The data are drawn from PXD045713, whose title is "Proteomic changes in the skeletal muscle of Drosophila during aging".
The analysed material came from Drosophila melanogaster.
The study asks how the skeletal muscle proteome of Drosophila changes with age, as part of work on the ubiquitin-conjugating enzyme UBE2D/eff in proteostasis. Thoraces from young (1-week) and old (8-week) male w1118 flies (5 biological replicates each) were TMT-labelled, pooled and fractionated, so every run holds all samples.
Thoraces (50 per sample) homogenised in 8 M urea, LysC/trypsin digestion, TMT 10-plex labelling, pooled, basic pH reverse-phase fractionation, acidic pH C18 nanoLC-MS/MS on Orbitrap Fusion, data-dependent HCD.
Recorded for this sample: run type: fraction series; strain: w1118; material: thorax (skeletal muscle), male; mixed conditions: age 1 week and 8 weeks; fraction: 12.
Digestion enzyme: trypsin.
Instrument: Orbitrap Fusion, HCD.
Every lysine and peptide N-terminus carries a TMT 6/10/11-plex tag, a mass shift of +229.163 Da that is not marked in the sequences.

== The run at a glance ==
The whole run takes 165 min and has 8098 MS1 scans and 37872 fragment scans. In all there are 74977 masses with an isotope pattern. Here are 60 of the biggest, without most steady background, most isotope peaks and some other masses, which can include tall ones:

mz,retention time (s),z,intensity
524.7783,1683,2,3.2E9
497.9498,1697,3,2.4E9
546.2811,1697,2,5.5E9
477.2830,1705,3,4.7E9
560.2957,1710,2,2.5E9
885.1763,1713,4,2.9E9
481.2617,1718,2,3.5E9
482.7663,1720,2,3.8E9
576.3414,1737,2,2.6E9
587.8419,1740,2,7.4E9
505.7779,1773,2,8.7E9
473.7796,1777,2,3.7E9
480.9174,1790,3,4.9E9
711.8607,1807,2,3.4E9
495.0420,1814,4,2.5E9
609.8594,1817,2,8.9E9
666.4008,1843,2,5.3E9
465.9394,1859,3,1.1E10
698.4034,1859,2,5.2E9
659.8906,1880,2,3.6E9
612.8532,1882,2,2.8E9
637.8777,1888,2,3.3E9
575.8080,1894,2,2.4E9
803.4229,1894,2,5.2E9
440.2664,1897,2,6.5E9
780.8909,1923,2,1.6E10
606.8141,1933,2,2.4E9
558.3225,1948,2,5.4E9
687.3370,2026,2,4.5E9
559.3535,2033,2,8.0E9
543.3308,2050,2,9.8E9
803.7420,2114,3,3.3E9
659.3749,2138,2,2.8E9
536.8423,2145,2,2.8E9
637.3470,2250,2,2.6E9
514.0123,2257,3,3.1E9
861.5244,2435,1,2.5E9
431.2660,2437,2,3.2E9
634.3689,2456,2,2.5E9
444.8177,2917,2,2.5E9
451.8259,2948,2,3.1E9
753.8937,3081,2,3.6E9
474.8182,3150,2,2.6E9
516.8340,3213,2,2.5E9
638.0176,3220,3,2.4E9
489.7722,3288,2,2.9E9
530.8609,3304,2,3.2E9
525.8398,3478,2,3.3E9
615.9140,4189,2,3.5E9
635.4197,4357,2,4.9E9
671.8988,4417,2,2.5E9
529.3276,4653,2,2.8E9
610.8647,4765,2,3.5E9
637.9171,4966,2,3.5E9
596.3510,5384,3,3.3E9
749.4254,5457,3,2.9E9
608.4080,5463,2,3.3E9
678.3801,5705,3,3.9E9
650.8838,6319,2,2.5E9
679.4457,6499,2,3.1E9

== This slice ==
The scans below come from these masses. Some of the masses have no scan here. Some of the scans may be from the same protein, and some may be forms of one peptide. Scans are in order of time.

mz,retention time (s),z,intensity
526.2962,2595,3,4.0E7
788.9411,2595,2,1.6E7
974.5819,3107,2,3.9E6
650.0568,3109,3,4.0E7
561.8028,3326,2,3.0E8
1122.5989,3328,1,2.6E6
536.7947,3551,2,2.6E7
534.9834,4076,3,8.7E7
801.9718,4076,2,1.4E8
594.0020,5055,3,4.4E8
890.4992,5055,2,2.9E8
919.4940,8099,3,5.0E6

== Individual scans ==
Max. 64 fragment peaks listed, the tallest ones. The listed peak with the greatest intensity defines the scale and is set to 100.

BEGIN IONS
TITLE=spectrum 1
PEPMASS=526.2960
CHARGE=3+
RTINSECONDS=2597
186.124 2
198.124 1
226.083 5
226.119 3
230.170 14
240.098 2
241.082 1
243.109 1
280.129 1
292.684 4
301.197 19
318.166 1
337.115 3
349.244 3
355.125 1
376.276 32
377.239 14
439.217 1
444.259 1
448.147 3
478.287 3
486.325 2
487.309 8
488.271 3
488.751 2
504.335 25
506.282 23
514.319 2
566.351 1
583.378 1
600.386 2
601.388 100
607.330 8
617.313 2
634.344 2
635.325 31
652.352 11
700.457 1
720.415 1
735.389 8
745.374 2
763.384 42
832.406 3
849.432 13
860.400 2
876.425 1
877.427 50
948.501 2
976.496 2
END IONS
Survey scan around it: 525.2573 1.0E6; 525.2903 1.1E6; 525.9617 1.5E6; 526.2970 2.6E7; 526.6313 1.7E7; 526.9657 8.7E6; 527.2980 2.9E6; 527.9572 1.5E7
Putative IDs:
1) FEEQNVPQK (very strong, 99%)
From: Titin (sls, Q9I7U4)
Fragment annotation: 601.388 [y3], 877.427 [b5], 763.384 [b4], 376.276 [y1], 635.325 [b3], 504.335 [y2], 506.282 [b2], 301.197 [y3^2], 377.239 [b1], 230.170 [intact tag], 849.432 [a5], 735.389 [a4], 607.330 [a3], 487.309 [y2-17], 292.684 [y3-17^2], 478.287 [a2], 488.271 [b2-18], 349.244 [a1], 226.119 [internal PQ], 976.496 [b6], 948.501 [a6], 617.313 [b3-18], 860.400 [b5-17], 486.325 [y2-18], 745.374 [b4-18], 243.109 [internal QN], 198.124 [internal PQ-28], 583.378 [y3-18], 700.457 [y4]

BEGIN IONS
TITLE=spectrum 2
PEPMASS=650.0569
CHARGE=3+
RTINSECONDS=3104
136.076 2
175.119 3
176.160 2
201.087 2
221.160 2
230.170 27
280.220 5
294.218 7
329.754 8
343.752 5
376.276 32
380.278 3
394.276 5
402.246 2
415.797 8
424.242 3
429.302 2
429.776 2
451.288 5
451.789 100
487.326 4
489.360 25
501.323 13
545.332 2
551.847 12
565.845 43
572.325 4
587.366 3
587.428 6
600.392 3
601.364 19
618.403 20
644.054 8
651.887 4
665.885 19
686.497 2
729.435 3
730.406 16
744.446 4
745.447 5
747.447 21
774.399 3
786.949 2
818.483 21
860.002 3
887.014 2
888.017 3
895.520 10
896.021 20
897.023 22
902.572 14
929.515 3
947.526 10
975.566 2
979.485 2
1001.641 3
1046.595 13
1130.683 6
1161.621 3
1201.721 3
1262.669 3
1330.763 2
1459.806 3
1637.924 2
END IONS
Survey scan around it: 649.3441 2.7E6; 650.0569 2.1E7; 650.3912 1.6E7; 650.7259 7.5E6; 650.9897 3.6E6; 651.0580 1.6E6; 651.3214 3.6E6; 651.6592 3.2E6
Putative IDs:
1) KVTDVEAEELK (very strong, 99%)
From: Titin (sls, Q9I7U4)
Fragment annotation: 451.789 [b4^2], 565.845 [b6^2], 376.276 [y1], 230.170 [intact tag], 489.360 [y2], 747.447 [y4], 818.483 [y5], 618.403 [y3], 665.885 [b8^2], 601.364 [b7^2], 730.406 [b9^2], 902.572 [b4], 1046.595 [y7], 501.323 [b5^2], 947.526 [y6], 644.054 [prec-18^3], 294.218 [b1^2], 587.428 [b1], 1130.683 [b6], 343.752 [b2^2], 394.276 [b3^2], 1001.641 [b5], 1262.669 [y9], 600.392 [y3-18], 929.515 [y6-18], 729.435 [y4-18], 1161.621 [y8], 1459.806 [b9], 1201.721 [b7], 1330.763 [b8], 201.087 [internal EA], 686.497 [b2], 786.949 [b10^2]

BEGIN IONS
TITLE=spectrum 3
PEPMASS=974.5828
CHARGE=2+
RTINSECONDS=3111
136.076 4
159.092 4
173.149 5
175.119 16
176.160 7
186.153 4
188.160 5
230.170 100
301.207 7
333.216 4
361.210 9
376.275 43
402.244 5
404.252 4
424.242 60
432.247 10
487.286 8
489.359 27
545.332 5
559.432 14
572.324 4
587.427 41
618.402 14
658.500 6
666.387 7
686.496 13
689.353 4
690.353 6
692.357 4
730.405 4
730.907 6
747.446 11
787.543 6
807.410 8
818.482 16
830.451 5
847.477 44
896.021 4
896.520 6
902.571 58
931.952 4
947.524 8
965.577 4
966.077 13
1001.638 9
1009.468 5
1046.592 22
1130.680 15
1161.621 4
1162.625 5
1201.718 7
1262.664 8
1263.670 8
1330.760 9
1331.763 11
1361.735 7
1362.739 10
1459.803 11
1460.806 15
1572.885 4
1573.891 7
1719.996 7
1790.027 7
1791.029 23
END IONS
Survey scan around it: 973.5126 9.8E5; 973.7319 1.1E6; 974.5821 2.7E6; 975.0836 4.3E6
The same neutral mass as scan 2, in a different charge state and at about the same time. Recurring here: scan 2's y2, y3, y4, y5, y6, y7, y8 and y9.
Putative IDs:
1) KVTDVEAEELK (very strong, 99%)
From: Titin (sls, Q9I7U4)
Fragment annotation: 230.170 [intact tag], 902.571 [b4], 376.275 [y1], 587.427 [b1], 489.359 [y2], 1046.592 [y7], 818.482 [y5], 1130.680 [b6], 1460.806 [b9+i], 618.402 [y3], 559.432 [a1], 686.496 [b2], 1459.803 [b9], 1331.763 [b8+i], 747.446 [y4], 1362.739 [y10+i], 1330.760 [b8], 1001.638 [b5], 1263.670 [y9+i], 1262.664 [y9], 947.524 [y6], 1361.735 [y10], 1201.718 [b7], 1573.891 [b10+i], 730.907 [b9^2+i], 658.500 [a2], 787.543 [b3], 1162.625 [y8+i], 1161.621 [y8], 1572.885 [b10], 730.405 [b9^2], 965.577 [prec-18^2]

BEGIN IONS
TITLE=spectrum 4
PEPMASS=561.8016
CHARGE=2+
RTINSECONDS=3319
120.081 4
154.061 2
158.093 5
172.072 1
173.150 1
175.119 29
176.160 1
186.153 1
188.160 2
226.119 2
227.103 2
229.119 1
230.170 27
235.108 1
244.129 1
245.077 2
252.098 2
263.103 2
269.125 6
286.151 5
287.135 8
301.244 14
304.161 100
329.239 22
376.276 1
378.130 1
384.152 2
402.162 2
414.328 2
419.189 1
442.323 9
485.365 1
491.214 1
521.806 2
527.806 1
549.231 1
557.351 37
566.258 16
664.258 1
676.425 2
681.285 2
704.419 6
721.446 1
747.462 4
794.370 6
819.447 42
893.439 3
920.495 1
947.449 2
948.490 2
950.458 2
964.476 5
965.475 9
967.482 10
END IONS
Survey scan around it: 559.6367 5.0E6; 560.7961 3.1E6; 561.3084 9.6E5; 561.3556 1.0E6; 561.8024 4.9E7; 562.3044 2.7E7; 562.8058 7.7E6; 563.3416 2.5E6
Putative IDs:
1) VIDFDER (very strong, 99%)
From: Titin (sls, Q9I7U4)
Fragment annotation: 304.161 [y2], 819.447 [b5], 557.351 [b3], 175.119 [y1], 230.170 [intact tag], 329.239 [b1], 566.258 [y4], 301.244 [a1], 442.323 [b2], 287.135 [y2-17], 704.419 [b4], 794.370 [y6], 286.151 [y2-18], 158.093 [y1-17], 120.081 [immonium F], 681.285 [y5], 402.162 [y3-17], 263.103 [internal DF], 676.425 [a4], 948.490 [b6], 414.328 [a2], 245.077 [internal DE], 549.231 [y4-17], 920.495 [a6], 229.119 [internal ID], 419.189 [y3], 378.130 [internal DFD], 235.108 [internal DF-28], 664.258 [y5-17], 491.214 [internal IDFD]

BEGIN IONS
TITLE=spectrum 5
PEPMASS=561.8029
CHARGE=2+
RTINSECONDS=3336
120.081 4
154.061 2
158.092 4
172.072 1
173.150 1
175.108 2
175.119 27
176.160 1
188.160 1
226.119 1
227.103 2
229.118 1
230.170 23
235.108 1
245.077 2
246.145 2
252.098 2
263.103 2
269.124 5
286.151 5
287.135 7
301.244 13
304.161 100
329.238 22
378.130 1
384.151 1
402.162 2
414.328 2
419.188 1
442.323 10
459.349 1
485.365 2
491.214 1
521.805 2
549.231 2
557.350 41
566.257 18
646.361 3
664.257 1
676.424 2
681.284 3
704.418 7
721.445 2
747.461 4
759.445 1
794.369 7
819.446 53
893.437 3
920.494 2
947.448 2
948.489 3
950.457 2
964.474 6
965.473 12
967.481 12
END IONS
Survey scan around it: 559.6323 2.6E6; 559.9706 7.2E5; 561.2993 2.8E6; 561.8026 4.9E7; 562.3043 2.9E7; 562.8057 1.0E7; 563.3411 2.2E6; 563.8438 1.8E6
Same precursor as scan 4 and at about the same time. The peaks in common include scan 4's b5, b6, y1, y2, y3, y4, y5 and y6.
Putative IDs:
1) VIDFDER (very strong, 99%)
From: Titin (sls, Q9I7U4)
Fragment annotation: 304.161 [y2], 819.446 [b5], 557.350 [b3], 175.119 [y1], 230.170 [intact tag], 329.238 [b1], 566.257 [y4], 301.244 [a1], 442.323 [b2], 794.369 [y6], 704.418 [b4], 287.135 [y2-17], 286.151 [y2-18], 158.092 [y1-17], 120.081 [immonium F], 681.284 [y5], 948.489 [b6], 676.424 [a4], 402.162 [y3-17], 920.494 [a6], 263.103 [internal DF], 414.328 [a2], 245.077 [internal DE], 549.231 [y4-17], 378.130 [internal DFD], 419.188 [y3], 235.108 [internal DF-28], 664.257 [y5-17], 229.118 [internal ID], 491.214 [internal IDFD]

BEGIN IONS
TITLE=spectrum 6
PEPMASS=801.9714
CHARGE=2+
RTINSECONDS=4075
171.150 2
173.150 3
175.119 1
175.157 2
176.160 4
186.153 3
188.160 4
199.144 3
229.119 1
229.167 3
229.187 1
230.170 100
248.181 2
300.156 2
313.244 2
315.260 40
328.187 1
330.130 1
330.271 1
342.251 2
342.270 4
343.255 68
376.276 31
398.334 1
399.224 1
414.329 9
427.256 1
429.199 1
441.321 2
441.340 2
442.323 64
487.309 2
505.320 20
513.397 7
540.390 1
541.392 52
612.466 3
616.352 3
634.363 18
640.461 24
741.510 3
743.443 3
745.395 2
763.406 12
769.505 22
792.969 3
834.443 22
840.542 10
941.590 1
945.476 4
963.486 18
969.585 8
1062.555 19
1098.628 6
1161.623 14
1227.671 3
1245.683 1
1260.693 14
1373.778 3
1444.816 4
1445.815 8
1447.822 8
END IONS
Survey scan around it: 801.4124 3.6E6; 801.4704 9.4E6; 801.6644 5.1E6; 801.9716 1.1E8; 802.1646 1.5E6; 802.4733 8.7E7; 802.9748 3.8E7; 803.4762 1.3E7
Putative IDs:
1) IVVVEAEEEK (very strong, 99%)
From: Titin (sls, Q9I7U4)
Fragment annotation: 230.170 [intact tag], 343.255 [b1], 442.323 [b2], 541.392 [b3], 315.260 [a1], 376.276 [y1], 640.461 [b4], 769.505 [b5], 834.443 [y5], 505.320 [y2], 1062.555 [y7], 963.486 [y6], 634.363 [y3], 1161.623 [y8], 1260.693 [y9], 763.406 [y4], 840.542 [b6], 414.329 [a2], 969.585 [b7], 513.397 [a3], 1098.628 [b8], 945.476 [y6-18], 199.144 [internal VV], 612.466 [a4], 1227.671 [b9], 792.969 [prec-18^2], 741.510 [a5], 616.352 [y3-18], 745.395 [y4-18], 487.309 [y2-18], 171.150 [internal VV-28], 300.156 [internal VEA], 229.119 [internal VE], 330.130 [internal EAE], 399.224 [internal VVEA], 328.187 [internal VVE], 941.590 [a7], 429.199 [internal VEAE], 427.256 [internal VVVE]

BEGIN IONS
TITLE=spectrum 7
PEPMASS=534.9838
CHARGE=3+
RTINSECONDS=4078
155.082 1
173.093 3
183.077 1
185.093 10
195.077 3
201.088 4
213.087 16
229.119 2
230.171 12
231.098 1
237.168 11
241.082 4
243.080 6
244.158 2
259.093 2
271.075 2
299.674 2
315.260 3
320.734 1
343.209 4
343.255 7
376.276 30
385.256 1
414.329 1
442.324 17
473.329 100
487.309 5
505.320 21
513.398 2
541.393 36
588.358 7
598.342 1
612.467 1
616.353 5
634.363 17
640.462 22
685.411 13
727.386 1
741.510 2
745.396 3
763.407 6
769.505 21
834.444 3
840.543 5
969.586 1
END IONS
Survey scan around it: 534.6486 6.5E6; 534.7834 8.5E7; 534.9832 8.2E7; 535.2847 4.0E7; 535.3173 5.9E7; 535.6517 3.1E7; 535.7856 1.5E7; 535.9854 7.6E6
The same neutral mass as scan 6, in a different charge state and at about the same time. Recurring here: scan 6's b5, b6, b7, y1, y2, y3, y4 and y5.
Putative IDs:
1) IVVVEAEEEK (very strong, 99%)
From: Titin (sls, Q9I7U4)
Fragment annotation: 541.393 [b3], 376.276 [y1], 640.462 [b4], 505.320 [y2], 769.505 [b5], 442.324 [b2], 634.363 [y3], 230.171 [intact tag], 343.255 [b1], 763.407 [y4], 840.543 [b6], 487.309 [y2-18], 616.353 [y3-18], 201.088 [internal EA], 241.082 [internal EE-18], 745.396 [y4-18], 834.444 [y5], 173.093 [internal EA-28], 315.260 [a1], 244.158 [y2-18^2], 513.398 [a3], 229.119 [internal VE], 741.510 [a5], 259.093 [internal EE], 183.077 [internal EA-18], 969.586 [b7], 612.467 [a4], 414.329 [a2], 231.098 [internal EE-28]

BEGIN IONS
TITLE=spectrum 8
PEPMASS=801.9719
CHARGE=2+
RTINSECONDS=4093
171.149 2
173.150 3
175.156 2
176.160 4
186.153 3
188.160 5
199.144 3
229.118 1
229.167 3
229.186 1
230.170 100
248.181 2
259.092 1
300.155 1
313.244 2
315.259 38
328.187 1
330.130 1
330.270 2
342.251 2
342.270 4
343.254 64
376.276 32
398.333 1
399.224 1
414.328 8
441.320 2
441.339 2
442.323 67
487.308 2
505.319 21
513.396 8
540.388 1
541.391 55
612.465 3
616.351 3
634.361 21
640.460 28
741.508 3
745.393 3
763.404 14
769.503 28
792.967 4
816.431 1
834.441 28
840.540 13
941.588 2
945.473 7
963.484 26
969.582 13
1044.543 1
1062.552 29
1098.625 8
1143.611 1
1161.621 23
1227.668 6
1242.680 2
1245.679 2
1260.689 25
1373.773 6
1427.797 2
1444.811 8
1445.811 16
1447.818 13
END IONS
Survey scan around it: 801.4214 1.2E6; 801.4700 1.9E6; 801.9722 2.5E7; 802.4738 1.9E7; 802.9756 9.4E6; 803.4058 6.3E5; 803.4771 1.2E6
Same neutral mass as scan 7, at another charge and at about the same time. Shared peaks include scan 7's b5, b6, b7, y1, y2, y3, y4 and y5.
Putative IDs:
1) IVVVEAEEEK (very strong, 99%)
From: Titin (sls, Q9I7U4)
Fragment annotation: 230.170 [intact tag], 442.323 [b2], 343.254 [b1], 541.391 [b3], 315.259 [a1], 376.276 [y1], 1062.552 [y7], 834.441 [y5], 769.503 [b5], 640.460 [b4], 963.484 [y6], 1260.689 [y9], 1161.621 [y8], 505.319 [y2], 634.361 [y3], 763.404 [y4], 969.582 [b7], 840.540 [b6], 414.328 [a2], 513.396 [a3], 1098.625 [b8], 945.473 [y6-18], 1227.668 [b9], 792.967 [prec-18^2], 612.465 [a4], 616.351 [y3-18], 741.508 [a5], 199.144 [internal VV], 745.393 [y4-18], 487.308 [y2-18], 1242.680 [y9-18], 941.588 [a7], 171.149 [internal VV-28], 1044.543 [y7-18], 330.130 [internal EAE], 1143.611 [y8-18], 229.118 [internal VE], 399.224 [internal VVEA], 300.155 [internal VEA], 328.187 [internal VVE], 259.092 [internal EE], 816.431 [y5-18]

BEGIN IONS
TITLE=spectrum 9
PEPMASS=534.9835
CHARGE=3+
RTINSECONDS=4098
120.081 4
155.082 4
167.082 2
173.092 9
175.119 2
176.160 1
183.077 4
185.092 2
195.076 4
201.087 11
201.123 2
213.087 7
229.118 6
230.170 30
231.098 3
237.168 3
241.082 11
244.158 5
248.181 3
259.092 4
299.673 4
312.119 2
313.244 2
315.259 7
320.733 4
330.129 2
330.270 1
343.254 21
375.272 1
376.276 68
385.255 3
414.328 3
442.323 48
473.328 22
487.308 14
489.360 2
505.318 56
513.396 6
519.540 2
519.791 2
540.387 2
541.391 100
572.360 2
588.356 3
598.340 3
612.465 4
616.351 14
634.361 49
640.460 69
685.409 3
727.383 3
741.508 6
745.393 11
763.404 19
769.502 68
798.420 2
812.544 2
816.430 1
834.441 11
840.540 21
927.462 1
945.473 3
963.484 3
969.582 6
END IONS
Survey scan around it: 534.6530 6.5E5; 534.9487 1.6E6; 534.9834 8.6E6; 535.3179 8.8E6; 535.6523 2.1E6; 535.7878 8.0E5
The same neutral mass as scan 6, in a different charge state and at about the same time. The peaks in common include that scan's b6, b7, y1, y2, y3, y4, y5 and y6.
Putative IDs:
1) IVVVEAEEEK (very strong, 99%)
From: Titin (sls, Q9I7U4)
Fragment annotation: 541.391 [b3], 640.460 [b4], 376.276 [y1], 769.502 [b5], 505.318 [y2], 634.361 [y3], 442.323 [b2], 230.170 [intact tag], 343.254 [b1], 840.540 [b6], 763.404 [y4], 487.308 [y2-18], 616.351 [y3-18], 241.082 [internal EE-18], 745.393 [y4-18], 834.441 [y5], 201.087 [internal EA], 173.092 [internal EA-28], 315.259 [a1], 741.508 [a5], 513.396 [a3], 969.582 [b7], 229.118 [internal VE], 244.158 [y2-18^2], 259.092 [internal EE], 183.077 [internal EA-18], 612.465 [a4], 414.328 [a2], 963.484 [y6], 945.473 [y6-18], 231.098 [internal EE-28], 330.129 [internal EAE], 312.119 [internal EAE-18], 201.123 [internal VE-28], 812.544 [a6], 816.430 [y5-18]

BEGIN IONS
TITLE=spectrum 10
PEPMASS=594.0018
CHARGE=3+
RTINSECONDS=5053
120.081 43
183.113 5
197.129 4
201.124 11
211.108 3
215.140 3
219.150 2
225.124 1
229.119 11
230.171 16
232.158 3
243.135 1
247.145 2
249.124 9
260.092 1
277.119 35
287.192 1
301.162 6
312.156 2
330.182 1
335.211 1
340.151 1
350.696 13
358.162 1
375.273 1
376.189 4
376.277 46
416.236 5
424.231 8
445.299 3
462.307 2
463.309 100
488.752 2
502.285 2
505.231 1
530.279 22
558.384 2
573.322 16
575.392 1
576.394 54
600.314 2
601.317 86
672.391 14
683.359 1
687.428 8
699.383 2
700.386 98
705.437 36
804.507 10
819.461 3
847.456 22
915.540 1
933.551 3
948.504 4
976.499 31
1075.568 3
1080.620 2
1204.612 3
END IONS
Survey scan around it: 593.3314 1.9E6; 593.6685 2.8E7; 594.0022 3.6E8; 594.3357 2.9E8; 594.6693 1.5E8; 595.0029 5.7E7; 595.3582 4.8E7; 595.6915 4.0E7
Putative IDs:
1) GENAVFEVELSK (very strong, 99%)
From: Titin (sls, Q9I7U4)
Fragment annotation: 463.309 [y2], 700.386 [b5], 601.317 [b4], 576.394 [y3], 376.277 [y1], 120.081 [immonium F], 705.437 [y4], 277.119 [internal FE], 976.499 [b7], 530.279 [b3], 847.456 [b6], 573.322 [a4], 230.171 [intact tag], 672.391 [a5], 229.119 [internal EV], 201.124 [internal LS], 804.507 [y5], 249.124 [internal FE-28], 687.428 [y4-18], 183.113 [internal LS-18], 416.236 [b2], 376.189 [internal VFE], 948.504 [a7], 215.140 [internal EL-28], 211.108 [internal EV-18], 819.461 [a6], 933.551 [y6], 1204.612 [b9], 1075.568 [b8], 232.158 [y2^2], 445.299 [y2-18], 558.384 [y3-18], 247.145 [internal VF], 1080.620 [y7], 502.285 [a3], 219.150 [internal VF-28], 358.162 [internal EVE], 683.359 [b5-17], 915.540 [y6-18], 225.124 [internal EL-18], 340.151 [internal EVE-18], 505.231 [internal FEVE], 287.192 [b1], 243.135 [internal EL]

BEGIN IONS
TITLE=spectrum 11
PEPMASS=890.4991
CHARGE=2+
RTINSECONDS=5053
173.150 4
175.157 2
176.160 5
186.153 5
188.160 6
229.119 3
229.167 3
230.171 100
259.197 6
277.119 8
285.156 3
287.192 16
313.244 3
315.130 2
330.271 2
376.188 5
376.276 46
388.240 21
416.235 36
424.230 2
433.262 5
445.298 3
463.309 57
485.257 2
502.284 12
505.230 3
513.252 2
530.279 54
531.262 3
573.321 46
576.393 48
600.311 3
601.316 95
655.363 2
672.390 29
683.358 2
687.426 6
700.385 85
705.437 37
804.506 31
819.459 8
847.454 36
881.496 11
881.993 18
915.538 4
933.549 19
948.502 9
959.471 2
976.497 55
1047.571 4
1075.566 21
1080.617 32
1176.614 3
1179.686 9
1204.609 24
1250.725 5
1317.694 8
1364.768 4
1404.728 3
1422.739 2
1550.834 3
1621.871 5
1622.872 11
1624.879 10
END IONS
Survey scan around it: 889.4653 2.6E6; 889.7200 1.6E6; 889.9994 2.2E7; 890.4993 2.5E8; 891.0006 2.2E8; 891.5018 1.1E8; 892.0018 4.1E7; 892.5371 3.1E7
The same neutral mass as scan 10, in a different charge state and at about the same time. Recurring here: scan 10's b9, y1, y2, y3, y4, y5, y6 and y7.
Putative IDs:
1) GENAVFEVELSK (very strong, 99%)
From: Titin (sls, Q9I7U4)
Fragment annotation: 230.171 [intact tag], 601.316 [b4], 700.385 [b5], 463.309 [y2], 976.497 [b7], 530.279 [b3], 576.393 [y3], 376.276 [y1], 573.321 [a4], 705.437 [y4], 847.454 [b6], 416.235 [b2], 1080.617 [y7], 804.506 [y5], 672.390 [a5], 1204.609 [b9], 388.240 [a2], 1075.566 [b8], 933.549 [y6], 881.993 [prec-17^2], 287.192 [b1], 502.284 [a3], 881.496 [prec-18^2], 948.502 [a7], 1179.686 [y8], 819.459 [a6], 277.119 [internal FE], 1317.694 [b10], 687.426 [y4-18], 259.197 [a1], 376.188 [internal VFE], 1250.725 [y9], 915.538 [y6-18], 1047.571 [a8], 1364.768 [y10], 505.230 [internal FEVE], 229.119 [internal EV], 285.156 [internal NAV], 1176.614 [a9], 1404.728 [b11], 445.298 [y2-18], 683.358 [b5-17], 959.471 [b7-17], 315.130 [internal ENA], 513.252 [b3-17]

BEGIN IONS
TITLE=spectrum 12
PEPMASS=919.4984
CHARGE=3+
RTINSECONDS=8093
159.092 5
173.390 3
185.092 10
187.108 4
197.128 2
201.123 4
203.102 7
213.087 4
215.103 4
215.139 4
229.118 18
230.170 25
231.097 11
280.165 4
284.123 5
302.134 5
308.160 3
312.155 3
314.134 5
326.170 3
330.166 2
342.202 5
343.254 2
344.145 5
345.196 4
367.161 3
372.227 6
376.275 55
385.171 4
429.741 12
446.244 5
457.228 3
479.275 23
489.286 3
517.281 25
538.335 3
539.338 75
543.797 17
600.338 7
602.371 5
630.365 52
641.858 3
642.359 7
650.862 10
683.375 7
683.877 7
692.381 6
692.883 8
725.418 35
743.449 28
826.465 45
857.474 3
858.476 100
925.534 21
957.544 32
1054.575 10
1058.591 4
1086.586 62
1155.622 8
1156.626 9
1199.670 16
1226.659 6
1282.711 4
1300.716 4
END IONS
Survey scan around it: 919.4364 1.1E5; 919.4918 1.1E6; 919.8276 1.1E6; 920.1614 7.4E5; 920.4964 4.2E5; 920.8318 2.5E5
Putative IDs:
1) DTAILDVELTTEATEVTWYK (strong, 90%)
From: Titin (sls, Q9I7U4)
Fragment annotation: 858.476 [b6], 539.338 [y2], 1086.586 [b8], 376.275 [y1], 630.365 [b4], 826.465 [y4], 725.418 [y3], 957.544 [b7], 743.449 [b5], 517.281 [b3], 230.170 [intact tag], 925.534 [y5], 229.118 [internal LD], 1199.670 [b9], 231.097 [internal TE], 1054.575 [y6], 185.092 [internal TT-18], 1156.626 [y7+i], 1155.622 [y7], 203.102 [internal TT], 1226.659 [y8], 602.371 [a4], 302.134 [internal TEA], 159.092 [immonium W], 284.123 [internal TEA-18], 342.202 [internal ILD], 446.244 [b2], 344.145 [internal DVE], 187.108 [internal DV-28], 215.139 [internal LT], 345.196 [b1], 215.103 [internal DV], 201.123 [internal VT], 1282.711 [b10-18], 213.087 [internal TE-18], 1300.716 [b10], 1058.591 [a8], 457.228 [internal LDVE], 489.286 [a3], 312.155 [internal TEV-18], 330.166 [internal TEV], 197.128 [internal LT-18]

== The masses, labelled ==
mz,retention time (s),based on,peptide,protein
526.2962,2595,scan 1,FEEQNVPQK,sls
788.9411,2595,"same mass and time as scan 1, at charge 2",FEEQNVPQK,sls
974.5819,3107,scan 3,KVTDVEAEELK,sls
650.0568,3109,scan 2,KVTDVEAEELK,sls
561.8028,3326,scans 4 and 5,VIDFDER,sls
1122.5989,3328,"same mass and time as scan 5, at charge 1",VIDFDER,sls
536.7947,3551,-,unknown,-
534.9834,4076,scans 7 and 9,IVVVEAEEEK,sls
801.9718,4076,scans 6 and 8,IVVVEAEEEK,sls
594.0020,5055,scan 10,GENAVFEVELSK,sls
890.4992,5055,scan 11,GENAVFEVELSK,sls
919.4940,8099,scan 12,DTAILDVELTTEATEVTWYK,sls

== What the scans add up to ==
- Scans 1, 2, 3, 4, 5, 6, 7, 8, 9, 10, 11 and 12: 6 peptides of Titin (sls, Q9I7U4). These scans cover residues 15281-15287, 15387-15396, 15639-15649, 16829-16837, 17022-17041 and 17111-17122 of its 18141 residues.